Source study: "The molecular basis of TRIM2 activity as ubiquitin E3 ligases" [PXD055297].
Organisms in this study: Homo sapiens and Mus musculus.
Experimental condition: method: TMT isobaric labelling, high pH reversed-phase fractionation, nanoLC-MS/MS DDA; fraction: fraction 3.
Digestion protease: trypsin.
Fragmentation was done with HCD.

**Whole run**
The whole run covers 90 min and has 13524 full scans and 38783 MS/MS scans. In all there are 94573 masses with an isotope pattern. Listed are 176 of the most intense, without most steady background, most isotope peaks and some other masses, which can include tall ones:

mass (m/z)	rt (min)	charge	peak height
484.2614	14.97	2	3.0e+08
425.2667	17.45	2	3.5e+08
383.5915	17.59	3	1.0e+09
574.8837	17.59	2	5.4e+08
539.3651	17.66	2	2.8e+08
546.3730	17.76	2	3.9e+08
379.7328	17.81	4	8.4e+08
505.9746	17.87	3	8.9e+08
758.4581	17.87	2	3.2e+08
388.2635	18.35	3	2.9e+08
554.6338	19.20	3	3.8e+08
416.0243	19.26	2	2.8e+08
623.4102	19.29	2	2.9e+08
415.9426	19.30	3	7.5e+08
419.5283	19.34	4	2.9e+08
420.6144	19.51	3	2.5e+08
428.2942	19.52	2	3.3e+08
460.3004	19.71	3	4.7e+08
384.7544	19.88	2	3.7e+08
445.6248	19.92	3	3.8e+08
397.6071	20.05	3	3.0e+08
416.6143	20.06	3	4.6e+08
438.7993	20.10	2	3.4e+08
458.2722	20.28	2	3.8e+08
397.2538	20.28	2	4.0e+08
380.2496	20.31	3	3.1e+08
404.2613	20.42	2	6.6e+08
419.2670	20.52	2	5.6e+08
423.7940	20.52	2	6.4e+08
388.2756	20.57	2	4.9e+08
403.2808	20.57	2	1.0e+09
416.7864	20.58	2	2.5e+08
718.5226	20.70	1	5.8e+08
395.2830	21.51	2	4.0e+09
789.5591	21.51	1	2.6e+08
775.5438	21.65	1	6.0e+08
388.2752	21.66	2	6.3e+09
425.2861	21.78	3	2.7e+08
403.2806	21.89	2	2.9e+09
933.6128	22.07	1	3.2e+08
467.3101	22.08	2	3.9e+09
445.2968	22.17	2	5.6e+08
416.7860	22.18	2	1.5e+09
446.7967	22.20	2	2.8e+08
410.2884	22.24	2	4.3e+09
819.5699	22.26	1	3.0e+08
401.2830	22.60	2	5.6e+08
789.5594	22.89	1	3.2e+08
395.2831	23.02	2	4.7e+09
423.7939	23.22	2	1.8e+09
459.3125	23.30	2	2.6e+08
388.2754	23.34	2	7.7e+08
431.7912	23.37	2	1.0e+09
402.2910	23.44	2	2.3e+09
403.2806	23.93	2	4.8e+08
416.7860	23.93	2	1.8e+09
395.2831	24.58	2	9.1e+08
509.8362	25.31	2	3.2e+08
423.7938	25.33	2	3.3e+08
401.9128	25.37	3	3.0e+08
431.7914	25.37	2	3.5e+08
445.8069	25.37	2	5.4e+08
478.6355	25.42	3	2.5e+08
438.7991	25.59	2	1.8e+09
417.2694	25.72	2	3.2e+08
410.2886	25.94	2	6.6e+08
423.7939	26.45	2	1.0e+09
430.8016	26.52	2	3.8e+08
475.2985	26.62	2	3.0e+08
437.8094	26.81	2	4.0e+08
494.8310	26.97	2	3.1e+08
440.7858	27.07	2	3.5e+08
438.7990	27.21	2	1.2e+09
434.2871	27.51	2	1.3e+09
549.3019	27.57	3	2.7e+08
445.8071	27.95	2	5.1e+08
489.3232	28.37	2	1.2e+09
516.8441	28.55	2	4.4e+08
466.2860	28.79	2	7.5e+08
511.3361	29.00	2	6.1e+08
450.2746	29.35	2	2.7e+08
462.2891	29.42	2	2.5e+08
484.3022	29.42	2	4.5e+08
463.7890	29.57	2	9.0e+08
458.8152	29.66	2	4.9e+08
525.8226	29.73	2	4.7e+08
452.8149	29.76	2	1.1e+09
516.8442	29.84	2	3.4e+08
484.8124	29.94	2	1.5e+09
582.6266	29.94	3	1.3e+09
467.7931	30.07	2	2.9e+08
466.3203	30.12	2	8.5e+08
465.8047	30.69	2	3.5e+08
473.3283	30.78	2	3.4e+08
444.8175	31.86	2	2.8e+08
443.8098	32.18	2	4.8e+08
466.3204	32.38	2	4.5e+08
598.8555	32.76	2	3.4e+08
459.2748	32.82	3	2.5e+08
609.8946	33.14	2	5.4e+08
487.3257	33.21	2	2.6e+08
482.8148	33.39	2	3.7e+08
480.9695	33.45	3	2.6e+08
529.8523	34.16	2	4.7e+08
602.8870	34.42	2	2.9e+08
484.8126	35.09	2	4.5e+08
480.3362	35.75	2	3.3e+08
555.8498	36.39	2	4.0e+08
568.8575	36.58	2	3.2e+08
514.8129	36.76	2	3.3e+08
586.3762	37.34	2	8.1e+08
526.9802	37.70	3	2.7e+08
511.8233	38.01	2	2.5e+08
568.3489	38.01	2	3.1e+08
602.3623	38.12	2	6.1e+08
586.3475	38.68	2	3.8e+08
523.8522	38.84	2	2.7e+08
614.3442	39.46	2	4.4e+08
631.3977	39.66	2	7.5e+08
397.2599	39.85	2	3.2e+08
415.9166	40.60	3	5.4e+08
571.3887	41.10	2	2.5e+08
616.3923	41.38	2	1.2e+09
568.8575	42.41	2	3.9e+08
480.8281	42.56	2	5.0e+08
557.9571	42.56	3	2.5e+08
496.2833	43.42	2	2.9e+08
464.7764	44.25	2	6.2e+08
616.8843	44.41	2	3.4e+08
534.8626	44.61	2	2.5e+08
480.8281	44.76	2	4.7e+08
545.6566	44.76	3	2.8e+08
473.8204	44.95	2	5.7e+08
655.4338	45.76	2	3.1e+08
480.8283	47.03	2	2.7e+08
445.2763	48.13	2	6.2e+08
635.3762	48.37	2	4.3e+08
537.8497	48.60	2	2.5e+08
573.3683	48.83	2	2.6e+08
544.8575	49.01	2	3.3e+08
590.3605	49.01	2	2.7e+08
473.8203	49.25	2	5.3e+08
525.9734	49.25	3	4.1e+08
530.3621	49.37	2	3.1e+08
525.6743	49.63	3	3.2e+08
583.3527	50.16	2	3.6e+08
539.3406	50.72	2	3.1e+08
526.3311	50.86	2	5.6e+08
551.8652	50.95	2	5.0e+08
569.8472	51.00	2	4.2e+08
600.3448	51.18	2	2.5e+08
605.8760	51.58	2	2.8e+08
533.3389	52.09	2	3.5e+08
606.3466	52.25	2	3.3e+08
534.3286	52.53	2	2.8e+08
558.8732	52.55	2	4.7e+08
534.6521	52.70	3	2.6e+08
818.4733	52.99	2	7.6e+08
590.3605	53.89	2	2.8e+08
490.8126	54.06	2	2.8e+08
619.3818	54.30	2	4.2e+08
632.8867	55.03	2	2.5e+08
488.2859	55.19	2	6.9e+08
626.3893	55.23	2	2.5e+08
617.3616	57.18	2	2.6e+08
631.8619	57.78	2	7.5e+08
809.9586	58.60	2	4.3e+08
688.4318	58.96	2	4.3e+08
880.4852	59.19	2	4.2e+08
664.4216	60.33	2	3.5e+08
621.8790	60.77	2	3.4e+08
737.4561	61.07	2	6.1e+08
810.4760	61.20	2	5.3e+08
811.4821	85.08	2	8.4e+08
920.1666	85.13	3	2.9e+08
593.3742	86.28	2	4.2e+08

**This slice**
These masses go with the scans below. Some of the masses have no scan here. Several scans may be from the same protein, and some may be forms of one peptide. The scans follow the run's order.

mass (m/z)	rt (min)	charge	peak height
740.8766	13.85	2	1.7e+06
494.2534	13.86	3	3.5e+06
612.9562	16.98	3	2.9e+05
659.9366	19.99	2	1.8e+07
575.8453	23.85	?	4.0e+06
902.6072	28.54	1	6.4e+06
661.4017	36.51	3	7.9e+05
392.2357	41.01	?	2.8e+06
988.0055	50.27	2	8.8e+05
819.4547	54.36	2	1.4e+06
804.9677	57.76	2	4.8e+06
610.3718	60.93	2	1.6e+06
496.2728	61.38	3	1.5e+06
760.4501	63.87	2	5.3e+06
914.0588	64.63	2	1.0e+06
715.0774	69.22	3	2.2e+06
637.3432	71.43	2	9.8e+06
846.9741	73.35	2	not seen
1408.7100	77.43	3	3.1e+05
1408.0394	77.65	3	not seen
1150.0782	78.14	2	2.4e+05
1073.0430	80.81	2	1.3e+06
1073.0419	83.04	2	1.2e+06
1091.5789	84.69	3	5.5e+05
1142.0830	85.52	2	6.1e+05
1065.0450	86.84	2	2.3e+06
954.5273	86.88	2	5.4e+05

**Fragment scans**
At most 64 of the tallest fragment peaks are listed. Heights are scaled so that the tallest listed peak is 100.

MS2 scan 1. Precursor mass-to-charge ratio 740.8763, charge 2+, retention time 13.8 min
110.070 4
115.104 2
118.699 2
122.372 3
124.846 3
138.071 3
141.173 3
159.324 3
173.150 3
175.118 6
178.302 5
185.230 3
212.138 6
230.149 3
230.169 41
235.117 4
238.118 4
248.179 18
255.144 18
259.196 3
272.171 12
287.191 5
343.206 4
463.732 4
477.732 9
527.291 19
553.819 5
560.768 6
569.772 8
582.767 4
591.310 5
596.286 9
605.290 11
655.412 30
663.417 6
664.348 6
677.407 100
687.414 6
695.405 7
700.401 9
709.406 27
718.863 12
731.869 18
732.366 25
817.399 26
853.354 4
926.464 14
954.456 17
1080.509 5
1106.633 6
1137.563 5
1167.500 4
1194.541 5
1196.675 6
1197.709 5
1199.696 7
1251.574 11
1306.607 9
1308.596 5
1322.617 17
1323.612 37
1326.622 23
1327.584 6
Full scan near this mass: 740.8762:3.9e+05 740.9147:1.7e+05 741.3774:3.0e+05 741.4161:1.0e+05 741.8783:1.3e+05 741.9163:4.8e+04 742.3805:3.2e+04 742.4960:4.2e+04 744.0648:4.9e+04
Possible sequences: {"[TMT6plex]-GGGSGGTNHPSAPR": "high, 99%"}
From: Protein PRRC2A (Prrc2a, Q7TSC1)
Interpreted peaks: {"y1": 175.118, "y2": 272.171, "y3": 343.206, "y5": 527.291, "y6": 664.348, "y11": 1080.509, "y13": 1194.541, "b1": 287.191, "b8": 817.399, "b9": 954.456, "b9++": 477.732, "b11++": 569.772, "b12++": 605.290, "y2-NH3": 255.144, "b11-H2O++": 560.768, "b12-H2O++": 596.286, "a1": 259.196, "a9": 926.464, "p-H2O++": 731.869, "p-NH3++": 732.366, "immonium H": 110.070, "whole tag": 230.169}

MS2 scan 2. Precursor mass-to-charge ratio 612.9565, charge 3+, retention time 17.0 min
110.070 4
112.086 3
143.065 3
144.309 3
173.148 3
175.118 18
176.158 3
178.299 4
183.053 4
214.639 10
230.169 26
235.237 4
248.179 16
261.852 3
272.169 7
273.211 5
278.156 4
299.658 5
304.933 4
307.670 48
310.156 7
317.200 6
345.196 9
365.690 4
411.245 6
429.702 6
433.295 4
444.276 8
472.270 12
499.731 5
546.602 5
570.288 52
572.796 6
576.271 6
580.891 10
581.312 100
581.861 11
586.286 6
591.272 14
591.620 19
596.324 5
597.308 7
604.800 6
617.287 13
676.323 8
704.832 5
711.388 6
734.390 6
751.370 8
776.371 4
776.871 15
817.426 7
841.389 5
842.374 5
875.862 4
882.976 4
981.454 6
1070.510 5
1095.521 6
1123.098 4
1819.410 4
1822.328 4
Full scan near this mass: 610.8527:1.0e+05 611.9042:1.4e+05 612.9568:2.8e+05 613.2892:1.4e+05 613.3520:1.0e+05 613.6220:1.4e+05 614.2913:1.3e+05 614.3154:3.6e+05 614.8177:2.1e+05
Possible sequences: {"[TMT6plex]-AGNM[Oxidation]GVGM[Oxidation]EDGERPR": "high, 99%"}
From: Protein PRRC2A (Prrc2a, Q7TSC1)
Interpreted peaks: {"y1": 175.118, "y2": 272.169, "y3++": 214.639, "y5++": 307.670, "y7++": 429.702, "b3": 472.270, "b5": 676.323, "y3-NH3": 411.245, "y5-H2O": 596.324, "y5-NH3": 597.308, "a1": 273.211, "a3": 444.276, "p-CH4SO+++": 591.620, "immonium R-NH3": 112.086, "whole tag": 230.169}

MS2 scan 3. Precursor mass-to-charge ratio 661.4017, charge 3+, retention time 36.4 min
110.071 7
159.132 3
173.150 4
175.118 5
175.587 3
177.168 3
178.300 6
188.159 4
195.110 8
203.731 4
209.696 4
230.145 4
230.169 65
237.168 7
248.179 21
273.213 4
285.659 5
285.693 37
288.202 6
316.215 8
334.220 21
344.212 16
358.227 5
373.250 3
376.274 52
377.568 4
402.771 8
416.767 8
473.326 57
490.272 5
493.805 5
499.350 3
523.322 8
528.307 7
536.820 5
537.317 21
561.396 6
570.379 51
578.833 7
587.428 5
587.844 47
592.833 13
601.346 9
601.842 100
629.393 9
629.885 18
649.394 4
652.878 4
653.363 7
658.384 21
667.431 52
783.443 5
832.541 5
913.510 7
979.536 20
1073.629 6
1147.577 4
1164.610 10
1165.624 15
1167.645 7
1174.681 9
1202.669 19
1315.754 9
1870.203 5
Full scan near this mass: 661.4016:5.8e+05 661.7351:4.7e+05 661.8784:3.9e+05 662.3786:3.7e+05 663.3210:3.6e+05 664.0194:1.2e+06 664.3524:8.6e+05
Possible sequences: {"[TMT6plex]-K[TMT6plex]GTSPGSELPPPK[TMT6plex]": "high, 99%"}
From: Protein PRRC2A (Prrc2a, Q7TSC1)
Interpreted peaks: {"y1": 376.274, "y2": 473.326, "y2++": 237.168, "y3": 570.379, "y3++": 285.693, "y4": 667.431, "y4++": 334.220, "b1": 587.428, "b3++": 373.250, "b4++": 416.767, "b6++": 493.805, "b7": 1073.629, "b7++": 537.317, "b8": 1202.669, "b8++": 601.842, "b9": 1315.754, "b9++": 658.384, "b7-H2O++": 528.307, "b8-H2O++": 592.833, "a8": 1174.681, "PP internal": 195.110, "whole tag": 230.169}

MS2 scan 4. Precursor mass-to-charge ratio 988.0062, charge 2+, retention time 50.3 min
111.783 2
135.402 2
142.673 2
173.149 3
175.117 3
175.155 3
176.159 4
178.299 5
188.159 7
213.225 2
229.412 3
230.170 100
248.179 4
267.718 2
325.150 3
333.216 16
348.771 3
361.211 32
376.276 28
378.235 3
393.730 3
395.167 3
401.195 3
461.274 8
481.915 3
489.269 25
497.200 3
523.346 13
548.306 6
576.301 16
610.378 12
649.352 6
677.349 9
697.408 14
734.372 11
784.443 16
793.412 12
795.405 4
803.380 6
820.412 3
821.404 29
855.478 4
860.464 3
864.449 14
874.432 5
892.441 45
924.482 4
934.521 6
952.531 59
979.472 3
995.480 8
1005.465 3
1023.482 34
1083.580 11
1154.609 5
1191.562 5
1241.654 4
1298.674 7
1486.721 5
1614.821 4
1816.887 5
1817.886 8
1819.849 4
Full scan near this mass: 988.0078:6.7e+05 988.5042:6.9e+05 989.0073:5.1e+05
Possible sequences: {"[TMT6plex]-MQSTGSAMPASSSFK[TMT6plex]": "high, 99%"}
From: Centrosomal protein of 170 kDa (Cep170, Q6A065)
Interpreted peaks: {"y1": 376.276, "y2": 523.346, "y3": 610.378, "y4": 697.408, "y5": 784.443, "y6": 855.478, "y7": 952.531, "y8": 1083.580, "y9": 1154.609, "y10": 1241.654, "y11": 1298.674, "b1": 361.211, "b2": 489.269, "b3": 576.301, "b4": 677.349, "b5": 734.372, "b6": 821.404, "b7": 892.441, "b8": 1023.482, "b10": 1191.562, "y7-H2O": 934.521, "b7-H2O": 874.432, "b8-H2O": 1005.465, "a1": 333.216, "a2": 461.274, "a3": 548.306, "a4": 649.352, "a6": 793.412, "a7": 864.449, "a8": 995.480, "whole tag": 230.170}

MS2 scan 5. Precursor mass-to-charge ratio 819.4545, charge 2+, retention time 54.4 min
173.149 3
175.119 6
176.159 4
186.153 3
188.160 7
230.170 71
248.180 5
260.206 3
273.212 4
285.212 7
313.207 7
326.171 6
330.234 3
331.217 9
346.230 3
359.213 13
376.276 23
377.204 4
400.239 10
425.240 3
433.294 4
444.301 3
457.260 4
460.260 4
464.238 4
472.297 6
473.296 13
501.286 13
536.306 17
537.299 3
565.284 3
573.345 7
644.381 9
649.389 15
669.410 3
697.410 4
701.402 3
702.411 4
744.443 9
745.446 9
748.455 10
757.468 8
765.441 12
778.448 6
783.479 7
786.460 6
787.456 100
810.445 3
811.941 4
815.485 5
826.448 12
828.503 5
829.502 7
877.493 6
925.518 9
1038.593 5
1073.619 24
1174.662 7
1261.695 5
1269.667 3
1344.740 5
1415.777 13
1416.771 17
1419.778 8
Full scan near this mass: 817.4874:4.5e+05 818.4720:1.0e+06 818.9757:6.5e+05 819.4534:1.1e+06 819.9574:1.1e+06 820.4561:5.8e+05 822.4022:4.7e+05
Possible sequences: {"[TMT6plex]-M[Oxidation]STPVEVLC[Carbamidomethyl]K[TMT6plex]": "high, 99%"}
From: Casein kinase I isoform alpha (Csnk1a1, Q8BK63) (or a close relative)
Interpreted peaks: {"y1": 376.276, "y2": 536.306, "y3": 649.389, "y4": 748.455, "y5": 877.493, "y7": 1073.619, "y8": 1174.662, "y9": 1261.695, "b1": 377.204, "b2": 464.238, "b3": 565.284, "b2-CH4SO": 400.239, "b3-CH4SO": 501.286, "b5-CH4SO": 697.410, "b6-CH4SO": 826.448, "b7-CH4SO": 925.518, "p-CH4SO++": 787.456, "p-H2O++": 810.445, "PVE internal": 326.171, "PVEV internal": 425.240, "whole tag": 230.170}

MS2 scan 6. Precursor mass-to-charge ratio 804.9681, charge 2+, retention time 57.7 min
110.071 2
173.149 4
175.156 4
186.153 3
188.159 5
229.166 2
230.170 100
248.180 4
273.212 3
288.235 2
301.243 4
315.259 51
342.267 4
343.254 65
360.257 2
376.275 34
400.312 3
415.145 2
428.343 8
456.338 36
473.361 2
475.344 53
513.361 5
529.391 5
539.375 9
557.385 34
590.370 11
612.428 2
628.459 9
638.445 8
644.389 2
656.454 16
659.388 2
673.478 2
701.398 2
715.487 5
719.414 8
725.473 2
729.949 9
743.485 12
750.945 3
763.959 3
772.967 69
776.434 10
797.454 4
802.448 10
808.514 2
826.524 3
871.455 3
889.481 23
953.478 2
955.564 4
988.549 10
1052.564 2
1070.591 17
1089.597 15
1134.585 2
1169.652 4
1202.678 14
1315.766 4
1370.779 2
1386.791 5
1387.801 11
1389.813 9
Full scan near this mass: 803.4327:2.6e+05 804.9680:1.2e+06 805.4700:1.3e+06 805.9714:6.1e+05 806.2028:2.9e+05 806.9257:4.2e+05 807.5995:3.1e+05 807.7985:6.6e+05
Possible sequences: {"[TMT6plex]-IITVSM[Oxidation]EDVK[TMT6plex]": "high, 99%"}
From: RNA cytosine C(5)-methyltransferase NSUN2 (Nsun2, Q1HFZ0)
Interpreted peaks: {"y1": 376.275, "y2": 475.344, "y3": 590.370, "y4": 719.414, "y6": 953.478, "b1": 343.254, "b2": 456.338, "b3": 557.385, "b4": 656.454, "b5": 743.485, "b8": 1134.585, "y4-H2O": 701.398, "y5-CH4SO": 802.448, "y6-CH4SO": 889.481, "y7-CH4SO": 988.549, "y8-CH4SO": 1089.597, "y9-CH4SO": 1202.678, "b3-H2O": 539.375, "b4-H2O": 638.445, "b5-H2O": 725.473, "b6-CH4SO": 826.524, "b7-CH4SO": 955.564, "b8-CH4SO": 1070.591, "a1": 315.259, "a2": 428.343, "a3": 529.391, "a4": 628.459, "a5": 715.487, "p-CH4SO++": 772.967, "whole tag": 230.170}

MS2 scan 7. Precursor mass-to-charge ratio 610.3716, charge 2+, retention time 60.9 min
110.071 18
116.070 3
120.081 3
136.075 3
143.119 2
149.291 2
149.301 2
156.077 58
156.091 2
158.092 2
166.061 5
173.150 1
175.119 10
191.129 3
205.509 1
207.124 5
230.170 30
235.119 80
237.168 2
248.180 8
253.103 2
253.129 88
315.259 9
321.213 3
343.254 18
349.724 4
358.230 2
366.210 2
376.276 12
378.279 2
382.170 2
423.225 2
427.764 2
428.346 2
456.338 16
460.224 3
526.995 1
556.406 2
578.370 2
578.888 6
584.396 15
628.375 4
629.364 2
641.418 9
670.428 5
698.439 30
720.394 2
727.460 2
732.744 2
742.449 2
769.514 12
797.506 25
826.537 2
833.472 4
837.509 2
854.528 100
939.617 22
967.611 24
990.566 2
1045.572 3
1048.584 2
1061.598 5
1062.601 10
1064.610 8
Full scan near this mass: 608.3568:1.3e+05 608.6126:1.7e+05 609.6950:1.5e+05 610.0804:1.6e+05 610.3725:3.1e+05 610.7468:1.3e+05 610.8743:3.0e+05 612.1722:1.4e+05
Possible sequences: {"[TMT6plex]-ILQGGVGIPH": "high, 99%"}
From: Casein kinase I isoform alpha (Csnk1a1, Q8BK63) (or a close relative)
Interpreted peaks: {"y1": 156.077, "y2": 253.129, "y3": 366.210, "b1": 343.254, "b2": 456.338, "b3": 584.396, "b4": 641.418, "b5": 698.439, "b6": 797.506, "b7": 854.528, "b8": 967.611, "y2-H2O": 235.119, "b7-NH3": 837.509, "a1": 315.259, "a2": 428.346, "a3": 556.406, "a6": 769.514, "a7": 826.537, "a8": 939.617, "immonium H": 110.071, "whole tag": 230.170}

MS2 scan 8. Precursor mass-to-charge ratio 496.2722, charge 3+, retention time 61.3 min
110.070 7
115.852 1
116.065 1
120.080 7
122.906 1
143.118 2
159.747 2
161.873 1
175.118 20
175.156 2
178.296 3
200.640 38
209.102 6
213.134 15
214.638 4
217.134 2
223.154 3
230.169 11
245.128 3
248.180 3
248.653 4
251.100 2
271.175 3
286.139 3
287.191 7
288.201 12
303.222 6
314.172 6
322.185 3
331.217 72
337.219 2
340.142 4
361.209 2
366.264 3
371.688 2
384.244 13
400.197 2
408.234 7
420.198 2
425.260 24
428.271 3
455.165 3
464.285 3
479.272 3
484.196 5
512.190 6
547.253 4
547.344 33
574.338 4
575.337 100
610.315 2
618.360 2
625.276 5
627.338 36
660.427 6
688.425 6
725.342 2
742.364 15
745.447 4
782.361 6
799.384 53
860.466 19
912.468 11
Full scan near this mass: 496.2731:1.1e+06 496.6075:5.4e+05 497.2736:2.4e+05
Possible sequences: {"[TMT6plex]-TPFLGDMAHIR": "high, 99%"}
From: 5'-nucleotidase domain containing 2 (Nt5dc2, A0A2I3BR81)
Interpreted peaks: {"y1": 175.118, "y2": 288.201, "y3": 425.260, "y3++": 213.134, "y4++": 248.653, "y5": 627.338, "y5++": 314.172, "y6": 742.364, "y6++": 371.688, "y7": 799.384, "y7++": 400.197, "y8": 912.468, "b1": 331.217, "b2": 428.271, "b3": 575.337, "b4": 688.425, "b5": 745.447, "b6": 860.466, "y2-NH3": 271.175, "y3-NH3": 408.234, "y4-NH3": 479.272, "y5-NH3": 610.315, "y6-NH3": 725.342, "y7-NH3": 782.361, "a1": 303.222, "a3": 547.344, "a4": 660.427, "AH internal": 209.102, "PF-CO internal": 217.134, "PF internal": 245.128, "LGD internal": 286.139, "AHI internal": 322.185, "MAH internal": 340.142, "immonium H": 110.070, "immonium F": 120.080, "whole tag": 230.169}

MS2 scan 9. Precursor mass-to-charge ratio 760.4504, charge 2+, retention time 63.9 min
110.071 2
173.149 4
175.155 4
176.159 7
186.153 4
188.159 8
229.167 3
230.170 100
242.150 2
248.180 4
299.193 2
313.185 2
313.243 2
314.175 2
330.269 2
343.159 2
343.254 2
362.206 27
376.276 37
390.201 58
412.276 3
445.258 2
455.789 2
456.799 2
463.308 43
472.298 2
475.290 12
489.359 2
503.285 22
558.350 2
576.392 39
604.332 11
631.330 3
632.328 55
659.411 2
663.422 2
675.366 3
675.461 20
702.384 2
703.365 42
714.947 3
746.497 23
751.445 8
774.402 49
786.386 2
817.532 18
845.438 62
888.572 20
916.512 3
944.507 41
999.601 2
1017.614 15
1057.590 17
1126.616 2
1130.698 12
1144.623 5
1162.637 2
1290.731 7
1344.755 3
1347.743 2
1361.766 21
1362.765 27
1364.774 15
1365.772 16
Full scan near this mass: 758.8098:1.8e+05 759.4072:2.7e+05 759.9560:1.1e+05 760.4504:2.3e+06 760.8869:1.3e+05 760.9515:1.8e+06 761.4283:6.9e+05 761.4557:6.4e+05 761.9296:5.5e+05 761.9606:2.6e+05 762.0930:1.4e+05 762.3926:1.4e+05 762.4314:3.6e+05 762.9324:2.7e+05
Possible sequences: {"[TMT6plex]-C[Carbamidomethyl]LEAAAVLSK[TMT6plex]": "high, 99%"}
From: Pyruvate dehydrogenase E1 component subunit beta, mitochondrial (Pdhb, Q9D051)
Interpreted peaks: {"y1": 376.276, "y2": 463.308, "y3": 576.392, "y4": 675.461, "y5": 746.497, "y6": 817.532, "y7": 888.572, "y8": 1017.614, "y9": 1130.698, "b1": 390.201, "b2": 503.285, "b3": 632.328, "b4": 703.365, "b5": 774.402, "b6": 845.438, "b7": 944.507, "b8": 1057.590, "b9": 1144.623, "y8-H2O": 999.601, "b9-H2O": 1126.616, "a1": 362.206, "a2": 475.290, "a3": 604.332, "a4": 675.366, "a7": 916.512, "p-H2O++": 751.445, "AAV internal": 242.150, "AAAV internal": 313.185, "EAAA internal": 343.159, "whole tag": 230.170}

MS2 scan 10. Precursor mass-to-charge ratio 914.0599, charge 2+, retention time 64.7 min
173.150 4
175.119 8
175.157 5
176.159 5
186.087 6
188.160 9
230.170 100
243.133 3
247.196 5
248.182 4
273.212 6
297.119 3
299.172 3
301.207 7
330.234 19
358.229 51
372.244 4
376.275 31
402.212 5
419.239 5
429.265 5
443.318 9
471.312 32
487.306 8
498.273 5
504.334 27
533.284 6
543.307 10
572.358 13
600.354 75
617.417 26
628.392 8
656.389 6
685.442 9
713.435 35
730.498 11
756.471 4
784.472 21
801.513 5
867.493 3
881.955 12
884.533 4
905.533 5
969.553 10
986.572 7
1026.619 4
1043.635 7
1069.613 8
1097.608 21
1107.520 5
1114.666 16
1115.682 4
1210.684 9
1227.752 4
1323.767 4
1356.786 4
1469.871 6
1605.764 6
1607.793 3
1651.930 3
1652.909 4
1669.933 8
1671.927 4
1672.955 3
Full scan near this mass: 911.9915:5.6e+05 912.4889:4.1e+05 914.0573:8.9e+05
Possible sequences: {"[TMT6plex]-QLEIAQGQILQK[TMT6plex]": "high, 99%"}
From: Macoilin (Maco1, Q7TQE6)
Interpreted peaks: {"y1": 376.275, "y2": 504.334, "y3": 617.417, "y4": 730.498, "y7": 1043.635, "y8": 1114.666, "y9": 1227.752, "y10": 1356.786, "y11": 1469.871, "b1": 358.229, "b2": 471.312, "b3": 600.354, "b4": 713.435, "b5": 784.472, "b7": 969.553, "b8": 1097.608, "b9": 1210.684, "b10": 1323.767, "y2-NH3": 487.306, "y7-NH3": 1026.619, "a1": 330.234, "a2": 443.318, "a3": 572.358, "a4": 685.442, "a8": 1069.613, "p-NH3++": 905.533, "QG internal": 186.087, "LE internal": 243.133, "GQI internal": 299.172, "whole tag": 230.170}

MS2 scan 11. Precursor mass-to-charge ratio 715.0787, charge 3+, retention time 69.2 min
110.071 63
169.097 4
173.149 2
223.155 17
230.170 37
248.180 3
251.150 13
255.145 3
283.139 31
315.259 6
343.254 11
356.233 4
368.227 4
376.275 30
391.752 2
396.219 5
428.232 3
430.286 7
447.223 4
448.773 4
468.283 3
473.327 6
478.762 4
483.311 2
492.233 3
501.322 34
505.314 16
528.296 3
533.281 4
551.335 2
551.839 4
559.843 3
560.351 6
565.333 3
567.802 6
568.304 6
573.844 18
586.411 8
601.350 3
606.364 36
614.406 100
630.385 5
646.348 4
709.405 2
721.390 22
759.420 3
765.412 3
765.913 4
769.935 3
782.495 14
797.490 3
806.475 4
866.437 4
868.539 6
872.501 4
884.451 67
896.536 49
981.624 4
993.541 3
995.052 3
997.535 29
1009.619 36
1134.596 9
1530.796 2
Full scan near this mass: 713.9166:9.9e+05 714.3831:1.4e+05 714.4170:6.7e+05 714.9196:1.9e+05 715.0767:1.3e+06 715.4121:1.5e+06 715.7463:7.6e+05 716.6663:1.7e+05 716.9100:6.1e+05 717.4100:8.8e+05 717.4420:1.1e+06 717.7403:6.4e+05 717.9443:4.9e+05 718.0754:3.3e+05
Possible sequences: {"[TMT6plex]-ISAIPANIHIYDTEK[TMT6plex]": "high, 99%"}
From: Glycylpeptide N-tetradecanoyltransferase 1 (Nmt1, O70310)
Interpreted peaks: {"y1": 376.275, "y2": 505.314, "y3": 606.364, "y4": 721.390, "y5": 884.451, "y6": 997.535, "y7": 1134.596, "y7++": 567.802, "y11++": 765.412, "b1": 343.254, "b2": 430.286, "b3": 501.322, "b4": 614.406, "b6": 782.495, "b7": 896.536, "b8": 1009.619, "b9++": 573.844, "b10++": 630.385, "y5-H2O": 866.437, "b3-H2O": 483.311, "b9-NH3++": 565.333, "a1": 315.259, "a3": 473.327, "a4": 586.411, "a7": 868.539, "a8": 981.624, "p-NH3+++": 709.405, "PA internal": 169.097, "IH-CO internal": 223.155, "IH internal": 251.150, "PAN internal": 283.139, "PANIH internal": 533.281, "immonium H": 110.071, "whole tag": 230.170, "y7++ isotope": 568.304, "y11++ isotope": 765.913}

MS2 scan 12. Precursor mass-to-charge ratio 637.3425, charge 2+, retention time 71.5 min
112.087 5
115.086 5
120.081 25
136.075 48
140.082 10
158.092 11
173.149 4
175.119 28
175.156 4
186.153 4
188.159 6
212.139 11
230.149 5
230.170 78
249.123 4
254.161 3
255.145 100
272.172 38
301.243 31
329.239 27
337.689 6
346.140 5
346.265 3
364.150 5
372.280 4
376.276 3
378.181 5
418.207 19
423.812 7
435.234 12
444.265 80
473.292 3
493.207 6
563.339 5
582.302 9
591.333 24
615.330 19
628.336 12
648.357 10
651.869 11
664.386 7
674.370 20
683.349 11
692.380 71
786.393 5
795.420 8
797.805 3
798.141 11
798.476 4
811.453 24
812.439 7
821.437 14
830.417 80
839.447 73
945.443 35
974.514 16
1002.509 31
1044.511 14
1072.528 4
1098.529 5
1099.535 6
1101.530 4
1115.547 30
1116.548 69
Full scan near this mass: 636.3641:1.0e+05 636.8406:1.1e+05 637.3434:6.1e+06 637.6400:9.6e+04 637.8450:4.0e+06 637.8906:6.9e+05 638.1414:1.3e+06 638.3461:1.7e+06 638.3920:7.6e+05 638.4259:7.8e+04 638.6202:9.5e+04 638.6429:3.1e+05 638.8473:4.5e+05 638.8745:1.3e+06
Possible sequences: {"[TMT6plex]-VDFTFYPR": "high, 99%"}
From: 5'-nucleotidase domain containing 2 (Nt5dc2, A0A2I3BR81)
Interpreted peaks: {"y1": 175.119, "y2": 272.172, "y3": 435.234, "y4": 582.302, "y5": 683.349, "y6": 830.417, "y7": 945.443, "b1": 329.239, "b2": 444.265, "b3": 591.333, "b4": 692.380, "b5": 839.447, "b6": 1002.509, "y1-NH3": 158.092, "y2-H2O": 254.161, "y2-NH3": 255.145, "y3-NH3": 418.207, "b4-H2O": 674.370, "b5-H2O": 821.437, "a1": 301.243, "a3": 563.339, "a4": 664.386, "a5": 811.453, "a6": 974.514, "p-H2O++": 628.336, "FT internal": 249.123, "DFT-H2O internal": 346.140, "DFT internal": 364.150, "immonium R-NH3": 112.087, "immonium F": 120.081, "immonium Y": 136.075, "whole tag": 230.170}

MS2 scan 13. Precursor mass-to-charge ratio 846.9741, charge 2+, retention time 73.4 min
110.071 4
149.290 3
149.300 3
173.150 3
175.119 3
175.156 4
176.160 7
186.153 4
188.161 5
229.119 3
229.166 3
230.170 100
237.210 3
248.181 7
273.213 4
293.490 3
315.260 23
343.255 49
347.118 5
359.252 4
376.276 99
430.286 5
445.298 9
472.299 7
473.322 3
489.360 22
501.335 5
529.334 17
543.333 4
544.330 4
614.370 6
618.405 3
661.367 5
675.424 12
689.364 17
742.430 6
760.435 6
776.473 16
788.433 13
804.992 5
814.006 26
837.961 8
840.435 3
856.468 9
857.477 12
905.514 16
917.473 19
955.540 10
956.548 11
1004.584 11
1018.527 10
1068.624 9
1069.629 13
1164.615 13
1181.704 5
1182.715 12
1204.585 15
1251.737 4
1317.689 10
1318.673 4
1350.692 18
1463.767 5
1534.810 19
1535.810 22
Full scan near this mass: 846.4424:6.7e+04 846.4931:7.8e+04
Possible sequences: {"[TMT6plex]-LWC[Carbamidomethyl]VETGEIK[TMT6plex]": "high, 99%"}
From: Target of rapamycin complex subunit LST8 (Mlst8, Q9DCJ1)
Interpreted peaks: {"y1": 376.276, "y2": 489.360, "y3": 618.405, "y4": 675.424, "y5": 776.473, "y6": 905.514, "y7": 1004.584, "y8": 1164.615, "y9": 1350.692, "b1": 343.255, "b2": 529.334, "b3": 689.364, "b4": 788.433, "b5": 917.473, "b6": 1018.527, "b8": 1204.585, "y1-NH3": 359.252, "a1": 315.260, "a2": 501.335, "a3": 661.367, "a4": 760.435, "p-H2O++": 837.961, "VE internal": 229.119, "WC[Carbamidomethyl] internal": 347.118, "whole tag": 230.170}

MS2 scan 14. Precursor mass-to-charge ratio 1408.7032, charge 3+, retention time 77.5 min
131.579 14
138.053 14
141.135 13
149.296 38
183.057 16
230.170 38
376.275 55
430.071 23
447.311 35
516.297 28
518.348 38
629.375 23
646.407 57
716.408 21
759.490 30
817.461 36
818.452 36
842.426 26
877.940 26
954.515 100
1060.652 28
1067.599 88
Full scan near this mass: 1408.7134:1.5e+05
Possible sequences: {"[TMT6plex]-ASQLSTHLPTC[Carbamidomethyl]AEGAPIGSGSSDSSM[Oxidation]LDSATSLIQAAK[TMT6plex] via the M+3 peak": "medium, 80%"}
From: Catenin alpha-2 (Ctnna2, Q61301), if the peptide is right
Interpreted peaks: {"y1": 376.275, "y2": 447.311, "y3": 518.348, "y4": 646.407, "y5": 759.490, "y8": 1060.652, "b3": 516.297, "b4": 629.375, "b5": 716.408, "b6": 817.461, "b7": 954.515, "b8": 1067.599, "whole tag": 230.170}

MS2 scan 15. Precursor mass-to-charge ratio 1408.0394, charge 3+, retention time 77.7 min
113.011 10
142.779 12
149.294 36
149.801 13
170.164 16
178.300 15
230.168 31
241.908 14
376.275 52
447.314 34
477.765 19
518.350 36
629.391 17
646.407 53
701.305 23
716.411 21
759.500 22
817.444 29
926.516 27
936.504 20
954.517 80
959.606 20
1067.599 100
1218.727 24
Possible sequences: {"[TMT6plex]-ASQLSTHLPTC[Carbamidomethyl]AEGAPIGSGSSDSSM[Oxidation]LDSATSLIQAAK[TMT6plex] via the M+1 peak": "medium, 80%"}
From: Catenin alpha-2 (Ctnna2, Q61301), if the peptide is right
Interpreted peaks: {"y1": 376.275, "y2": 447.314, "y3": 518.350, "y4": 646.407, "y5": 759.500, "y7": 959.606, "y10": 1218.727, "b4": 629.391, "b5": 716.411, "b7": 954.517, "b7++": 477.765, "b8": 1067.599, "b7-H2O": 936.504, "whole tag": 230.168}

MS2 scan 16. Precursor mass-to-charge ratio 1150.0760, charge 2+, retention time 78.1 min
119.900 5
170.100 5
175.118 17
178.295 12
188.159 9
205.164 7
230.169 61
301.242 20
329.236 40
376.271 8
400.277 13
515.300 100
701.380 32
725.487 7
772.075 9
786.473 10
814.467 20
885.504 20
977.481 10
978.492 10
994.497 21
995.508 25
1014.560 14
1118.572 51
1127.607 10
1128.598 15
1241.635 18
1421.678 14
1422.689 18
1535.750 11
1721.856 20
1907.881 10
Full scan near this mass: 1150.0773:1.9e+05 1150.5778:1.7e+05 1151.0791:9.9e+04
Possible sequences: {"[TMT6plex]-VADWLAQNNPPQM[Oxidation]VWER": "high, 99%"}
From: Centrosomal protein of 170 kDa (Cep170, Q6A065)
Interpreted peaks: {"y1": 175.118, "b1": 329.236, "b2": 400.277, "b3": 515.300, "b4": 701.380, "b5": 814.467, "b6": 885.504, "b8": 1127.607, "b9": 1241.635, "a1": 301.242, "a5": 786.473, "whole tag": 230.169}

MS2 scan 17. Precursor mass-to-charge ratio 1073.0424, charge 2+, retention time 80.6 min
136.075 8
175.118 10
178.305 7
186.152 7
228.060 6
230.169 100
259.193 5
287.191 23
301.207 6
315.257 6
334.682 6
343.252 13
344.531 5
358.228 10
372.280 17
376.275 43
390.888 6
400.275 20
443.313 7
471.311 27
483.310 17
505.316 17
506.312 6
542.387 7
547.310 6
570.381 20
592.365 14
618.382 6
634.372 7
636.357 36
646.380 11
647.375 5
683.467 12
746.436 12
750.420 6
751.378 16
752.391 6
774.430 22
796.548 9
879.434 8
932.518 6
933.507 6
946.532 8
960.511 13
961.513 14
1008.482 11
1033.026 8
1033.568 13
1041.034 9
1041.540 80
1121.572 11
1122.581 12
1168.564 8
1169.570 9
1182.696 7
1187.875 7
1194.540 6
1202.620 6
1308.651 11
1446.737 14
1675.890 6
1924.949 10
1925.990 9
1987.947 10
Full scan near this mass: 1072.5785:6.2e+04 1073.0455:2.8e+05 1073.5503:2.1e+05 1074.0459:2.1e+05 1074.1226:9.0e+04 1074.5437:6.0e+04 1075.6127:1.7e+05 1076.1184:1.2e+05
Possible sequences: {"[TMT6plex]-GLM[Oxidation]YQWIEQDMEK[TMT6plex]": "high, 99%"}
From: 5'-nucleotidase domain containing 2 (Nt5dc2, A0A2I3BR81)
Interpreted peaks: {"y1": 376.275, "y2": 505.316, "y3": 636.357, "y4": 751.378, "y5": 879.434, "y6": 1008.482, "y7": 1121.572, "b1": 287.191, "b2": 400.275, "b3": 547.310, "b3-CH4SO": 483.310, "b5-CH4SO": 774.430, "b6-CH4SO": 960.511, "a1": 259.193, "a2": 372.280, "p-CH4SO++": 1041.034, "immonium Y": 136.075, "whole tag": 230.169, "b6-CH4SO isotope": 961.513, "y7 isotope": 1122.581}

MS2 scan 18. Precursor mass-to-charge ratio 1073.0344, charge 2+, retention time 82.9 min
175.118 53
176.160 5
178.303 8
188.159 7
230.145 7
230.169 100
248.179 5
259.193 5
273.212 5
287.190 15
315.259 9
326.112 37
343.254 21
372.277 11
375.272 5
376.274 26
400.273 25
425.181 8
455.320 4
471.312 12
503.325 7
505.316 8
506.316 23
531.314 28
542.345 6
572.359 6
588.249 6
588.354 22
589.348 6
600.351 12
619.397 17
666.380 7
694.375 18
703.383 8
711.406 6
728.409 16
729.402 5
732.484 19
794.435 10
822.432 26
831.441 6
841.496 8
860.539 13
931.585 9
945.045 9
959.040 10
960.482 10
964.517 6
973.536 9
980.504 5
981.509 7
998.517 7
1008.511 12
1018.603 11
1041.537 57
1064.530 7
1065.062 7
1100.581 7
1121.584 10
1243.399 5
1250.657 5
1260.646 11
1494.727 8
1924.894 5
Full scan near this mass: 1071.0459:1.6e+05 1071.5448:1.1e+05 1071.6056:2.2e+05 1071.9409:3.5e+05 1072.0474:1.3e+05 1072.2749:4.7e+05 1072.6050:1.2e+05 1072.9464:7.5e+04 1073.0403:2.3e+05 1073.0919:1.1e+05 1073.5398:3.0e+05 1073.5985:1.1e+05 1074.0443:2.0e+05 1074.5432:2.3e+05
The same precursor as scan 17, but 2 min later. A modification may sit on another residue here, which would move the fragments between the two sites. Recurring here: that scan's b1, b2, y1 and y2.
Possible sequences: {"[TMT6plex]-GLMYQWIEQDM[Oxidation]EK[TMT6plex]": "fairly high, 90%"}
From: 5'-nucleotidase domain containing 2 (Nt5dc2, A0A2I3BR81)
Interpreted peaks: {"y1": 376.274, "y2": 505.316, "b1": 287.190, "b2": 400.273, "b3": 531.314, "b4": 694.375, "b5": 822.432, "b6": 1008.511, "y3-CH4SO": 588.354, "y4-CH4SO": 703.383, "y5-CH4SO": 831.441, "y6-CH4SO": 960.482, "a1": 259.193, "a2": 372.277, "a4": 666.380, "a5": 794.435, "p-NH3++": 1064.530, "whole tag": 230.169}

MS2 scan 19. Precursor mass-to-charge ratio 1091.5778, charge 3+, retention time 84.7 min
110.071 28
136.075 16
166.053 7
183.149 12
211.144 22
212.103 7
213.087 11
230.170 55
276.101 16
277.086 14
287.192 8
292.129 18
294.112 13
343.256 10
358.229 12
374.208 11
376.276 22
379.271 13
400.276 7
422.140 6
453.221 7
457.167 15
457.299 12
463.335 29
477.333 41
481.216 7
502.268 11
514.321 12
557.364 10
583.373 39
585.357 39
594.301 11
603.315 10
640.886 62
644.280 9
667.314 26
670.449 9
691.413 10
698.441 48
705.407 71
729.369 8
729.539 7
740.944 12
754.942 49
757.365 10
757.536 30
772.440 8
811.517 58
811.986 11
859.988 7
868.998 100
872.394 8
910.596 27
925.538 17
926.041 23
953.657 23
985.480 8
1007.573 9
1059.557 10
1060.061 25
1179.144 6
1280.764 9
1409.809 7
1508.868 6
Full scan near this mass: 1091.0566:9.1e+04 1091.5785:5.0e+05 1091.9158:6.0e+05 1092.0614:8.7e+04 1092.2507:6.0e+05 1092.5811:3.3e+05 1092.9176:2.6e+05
Possible sequences: {"[TMT6plex]-GLK[TMT6plex]PVPDDEVIDLYGGTQHIPLYQM[Oxidation]": "high, 99%"}
From: 5'-nucleotidase domain containing 2 (Nt5dc2, A0A2I3BR81)
Interpreted peaks: {"y1": 166.053, "y2": 294.112, "y5": 667.314, "b1": 287.192, "b2": 400.276, "b3": 757.536, "b3++": 379.271, "b5": 953.657, "b5++": 477.333, "b7++": 583.373, "b8": 1280.764, "b8++": 640.886, "b9": 1409.809, "b9++": 705.407, "b10": 1508.868, "b10++": 754.942, "b12++": 868.998, "b13++": 925.538, "y2-H2O": 276.101, "y2-NH3": 277.086, "y5-CH4SO": 603.315, "b12-H2O++": 859.988, "a3": 729.539, "IP-CO internal": 183.149, "IP internal": 211.144, "PD internal": 213.087, "YQ internal": 292.129, "PLY internal": 374.208, "PLYQ internal": 502.268, "immonium H": 110.071, "immonium Y": 136.075, "whole tag": 230.170, "b13++ isotope": 926.041}

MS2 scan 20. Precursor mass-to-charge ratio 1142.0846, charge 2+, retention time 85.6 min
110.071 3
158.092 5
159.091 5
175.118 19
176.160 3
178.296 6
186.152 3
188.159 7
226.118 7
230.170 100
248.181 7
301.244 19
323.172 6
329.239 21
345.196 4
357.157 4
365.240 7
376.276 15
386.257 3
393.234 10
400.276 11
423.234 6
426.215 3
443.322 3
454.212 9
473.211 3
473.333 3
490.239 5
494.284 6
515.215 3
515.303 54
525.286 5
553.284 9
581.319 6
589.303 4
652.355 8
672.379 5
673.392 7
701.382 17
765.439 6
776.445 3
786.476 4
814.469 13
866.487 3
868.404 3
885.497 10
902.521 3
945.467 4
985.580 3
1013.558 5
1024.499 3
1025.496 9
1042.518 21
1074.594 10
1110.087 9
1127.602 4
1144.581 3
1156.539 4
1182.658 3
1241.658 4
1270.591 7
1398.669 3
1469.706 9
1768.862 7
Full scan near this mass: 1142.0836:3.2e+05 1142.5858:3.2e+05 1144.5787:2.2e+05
Against scan 16, the neutral mass is about 15.98 Da lighter. Recurring here: that scan's b2, b3, b4, b5, b6, b8, b9 and y1.
Possible sequences: {"[TMT6plex]-VADWLAQNNPPQMVWER": "high, 99%"}
From: Centrosomal protein of 170 kDa (Cep170, Q6A065)
Interpreted peaks: {"y1": 175.118, "y3": 490.239, "y4": 589.303, "y7": 945.467, "y8": 1042.518, "y9": 1156.539, "y10": 1270.591, "y11": 1398.669, "y12": 1469.706, "y14": 1768.862, "b1": 329.239, "b2": 400.276, "b3": 515.303, "b4": 701.382, "b5": 814.469, "b6": 885.497, "b7": 1013.558, "b8": 1127.602, "b9": 1241.658, "y1-NH3": 158.092, "y3-NH3": 473.211, "y8-H2O": 1024.499, "y8-NH3": 1025.496, "a1": 301.244, "a4": 673.392, "a5": 786.476, "PQ internal": 226.118, "PPQ internal": 323.172, "PQM internal": 357.157, "PPQM internal": 454.212, "PPQMV internal": 553.284, "immonium W": 159.091, "whole tag": 230.170}

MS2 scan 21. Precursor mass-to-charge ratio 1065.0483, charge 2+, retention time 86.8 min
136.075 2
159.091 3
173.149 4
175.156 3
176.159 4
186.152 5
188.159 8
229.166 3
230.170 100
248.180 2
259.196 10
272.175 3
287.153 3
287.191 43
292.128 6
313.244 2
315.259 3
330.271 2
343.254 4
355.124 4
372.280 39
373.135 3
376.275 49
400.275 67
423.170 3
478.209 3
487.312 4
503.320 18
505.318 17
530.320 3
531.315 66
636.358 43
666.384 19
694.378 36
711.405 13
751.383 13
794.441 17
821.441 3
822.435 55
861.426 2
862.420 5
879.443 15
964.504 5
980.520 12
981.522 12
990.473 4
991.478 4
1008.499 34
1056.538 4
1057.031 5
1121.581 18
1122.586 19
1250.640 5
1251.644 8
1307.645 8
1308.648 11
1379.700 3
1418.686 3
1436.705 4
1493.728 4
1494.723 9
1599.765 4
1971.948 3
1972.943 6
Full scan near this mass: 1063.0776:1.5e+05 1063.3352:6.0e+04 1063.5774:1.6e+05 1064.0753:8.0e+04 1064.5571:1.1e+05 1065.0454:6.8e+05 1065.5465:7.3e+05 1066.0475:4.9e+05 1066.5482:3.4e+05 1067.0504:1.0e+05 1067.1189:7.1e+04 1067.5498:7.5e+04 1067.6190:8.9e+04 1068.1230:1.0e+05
Relative to scan 18, this peptide measures about 15.97 Da lighter. Shared peaks include scan 18's b1, b2, b3, b4, b5, y1 and y2.
Possible sequences: {"[TMT6plex]-GLMYQWIEQDMEK[TMT6plex]": "high, 99%"}
From: 5'-nucleotidase domain containing 2 (Nt5dc2, A0A2I3BR81)
Interpreted peaks: {"y1": 376.275, "y2": 505.318, "y3": 636.358, "y4": 751.383, "y5": 879.443, "y8": 1307.645, "b1": 287.191, "b2": 400.275, "b3": 531.315, "b4": 694.378, "b5": 822.435, "b8": 1250.640, "b10": 1493.728, "y5-H2O": 861.426, "y5-NH3": 862.420, "y6-H2O": 990.473, "y9-NH3": 1418.686, "a1": 259.196, "a2": 372.280, "a3": 503.320, "a4": 666.384, "a5": 794.441, "p-NH3++": 1056.538, "YQ internal": 292.128, "EQD-H2O internal": 355.124, "EQD internal": 373.135, "MYQ internal": 423.170, "YQW internal": 478.209, "immonium Y": 136.075, "immonium W": 159.091, "whole tag": 230.170, "y6-H2O isotope": 991.478, "p-NH3++ isotope": 1057.031, "b8 isotope": 1251.644, "y8 isotope": 1308.648}

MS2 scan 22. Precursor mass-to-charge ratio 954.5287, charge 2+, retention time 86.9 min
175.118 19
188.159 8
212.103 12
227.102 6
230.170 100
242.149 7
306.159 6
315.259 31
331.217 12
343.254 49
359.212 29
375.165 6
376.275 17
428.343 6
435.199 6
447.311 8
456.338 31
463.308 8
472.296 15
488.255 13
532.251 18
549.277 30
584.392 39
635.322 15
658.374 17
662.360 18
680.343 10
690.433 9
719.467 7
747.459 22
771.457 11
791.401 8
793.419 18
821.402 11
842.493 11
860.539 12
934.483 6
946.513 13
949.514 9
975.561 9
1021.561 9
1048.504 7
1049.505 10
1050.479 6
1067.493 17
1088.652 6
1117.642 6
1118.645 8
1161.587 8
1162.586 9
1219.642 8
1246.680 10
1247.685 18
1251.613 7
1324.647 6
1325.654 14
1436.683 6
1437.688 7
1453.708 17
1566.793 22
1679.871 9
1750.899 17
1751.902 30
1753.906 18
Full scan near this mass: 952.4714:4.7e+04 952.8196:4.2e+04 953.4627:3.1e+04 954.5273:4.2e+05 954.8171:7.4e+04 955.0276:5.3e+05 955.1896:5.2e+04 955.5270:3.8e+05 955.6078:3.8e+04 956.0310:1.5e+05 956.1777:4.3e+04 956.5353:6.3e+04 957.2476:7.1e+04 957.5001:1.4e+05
Possible sequences: {"[TMT6plex]-LLQYIQEEIPNYR": "high, 99%"}
From: Phosphoribosyl pyrophosphate synthase-associated protein 1 (Prpsap1, Q9D0M1)
Interpreted peaks: {"y1": 175.118, "y4": 549.277, "y5": 662.360, "y6": 791.401, "y8": 1048.504, "y9": 1161.587, "y10": 1324.647, "b1": 343.254, "b2": 456.338, "b3": 584.392, "b4": 747.459, "b5": 860.539, "b7": 1117.642, "b8": 1246.680, "y3-NH3": 435.199, "y4-NH3": 532.251, "a1": 315.259, "a2": 428.343, "a4": 719.467, "PNY internal": 375.165, "whole tag": 230.170, "b7 isotope": 1118.645, "y9 isotope": 1162.586}

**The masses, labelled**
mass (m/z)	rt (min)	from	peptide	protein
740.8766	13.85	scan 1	[TMT6plex]-GGGSGGTNHPSAPR	Prrc2a
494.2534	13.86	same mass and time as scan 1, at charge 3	[TMT6plex]-GGGSGGTNHPSAPR	Prrc2a
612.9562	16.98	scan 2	[TMT6plex]-AGNM[Oxidation]GVGM[Oxidation]EDGERPR	Prrc2a
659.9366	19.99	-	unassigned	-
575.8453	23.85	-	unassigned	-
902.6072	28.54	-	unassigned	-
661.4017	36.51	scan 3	[TMT6plex]-K[TMT6plex]GTSPGSELPPPK[TMT6plex]	Prrc2a
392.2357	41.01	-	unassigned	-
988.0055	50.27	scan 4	[TMT6plex]-MQSTGSAMPASSSFK[TMT6plex]	Cep170
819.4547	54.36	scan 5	[TMT6plex]-M[Oxidation]STPVEVLC[Carbamidomethyl]K[TMT6plex]	Csnk1a1 (or a close relative)
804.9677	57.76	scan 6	[TMT6plex]-IITVSM[Oxidation]EDVK[TMT6plex]	Nsun2
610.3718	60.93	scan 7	[TMT6plex]-ILQGGVGIPH	Csnk1a1 (or a close relative)
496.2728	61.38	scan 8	[TMT6plex]-TPFLGDMAHIR	Nt5dc2
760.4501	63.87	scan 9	[TMT6plex]-C[Carbamidomethyl]LEAAAVLSK[TMT6plex]	Pdhb
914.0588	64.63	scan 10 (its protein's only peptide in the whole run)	[TMT6plex]-QLEIAQGQILQK[TMT6plex]	Maco1 (rests on one peptide)
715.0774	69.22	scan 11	[TMT6plex]-ISAIPANIHIYDTEK[TMT6plex]	Nmt1
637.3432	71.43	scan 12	[TMT6plex]-VDFTFYPR	Nt5dc2
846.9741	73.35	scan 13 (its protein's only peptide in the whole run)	[TMT6plex]-LWC[Carbamidomethyl]VETGEIK[TMT6plex]	Mlst8 (rests on one peptide)
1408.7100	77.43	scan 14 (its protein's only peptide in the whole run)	[TMT6plex]-ASQLSTHLPTC[Carbamidomethyl]AEGAPIGSGSSDSSM[Oxidation]LDSATSLIQAAK[TMT6plex] via the M+3 peak (uncertain)	Ctnna2, if the peptide is right (rests on one peptide)
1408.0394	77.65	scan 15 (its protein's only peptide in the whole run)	[TMT6plex]-ASQLSTHLPTC[Carbamidomethyl]AEGAPIGSGSSDSSM[Oxidation]LDSATSLIQAAK[TMT6plex] via the M+1 peak (uncertain)	Ctnna2, if the peptide is right (rests on one peptide)
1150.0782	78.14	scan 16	[TMT6plex]-VADWLAQNNPPQM[Oxidation]VWER	Cep170
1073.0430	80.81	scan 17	[TMT6plex]-GLM[Oxidation]YQWIEQDMEK[TMT6plex]	Nt5dc2
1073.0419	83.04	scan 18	[TMT6plex]-GLMYQWIEQDM[Oxidation]EK[TMT6plex]	Nt5dc2
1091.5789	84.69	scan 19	[TMT6plex]-GLK[TMT6plex]PVPDDEVIDLYGGTQHIPLYQM[Oxidation]	Nt5dc2
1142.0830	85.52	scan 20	[TMT6plex]-VADWLAQNNPPQMVWER	Cep170
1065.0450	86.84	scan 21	[TMT6plex]-GLMYQWIEQDMEK[TMT6plex]	Nt5dc2
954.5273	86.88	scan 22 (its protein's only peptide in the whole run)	[TMT6plex]-LLQYIQEEIPNYR	Prpsap1 (rests on one peptide)

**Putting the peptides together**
- Scans 1, 2 and 3: 3 peptides of Protein PRRC2A (Prrc2a, Q7TSC1). These scans cover residues 375-387, 1065-1078 and 1222-1236 of its 2158 residues.
- Scans 4, 16 and 20: 2 peptides of Centrosomal protein of 170 kDa (Cep170, Q6A065). These scans cover residues 332-348 and 1258-1272 of its 1588 residues.
- Scans 5 and 7: 2 peptides of Casein kinase I isoform alpha (Csnk1a1, Q8BK63). These scans cover residues 66-75 and 241-250 of its 337 residues. Each could also come from a close relative.
- Scans 8, 12, 17, 18, 19 and 21: 4 peptides of 5'-nucleotidase domain containing 2 (Nt5dc2, A0A2I3BR81). These scans cover residues 180-204, 263-275, 514-521 and 543-553 of its 553 residues.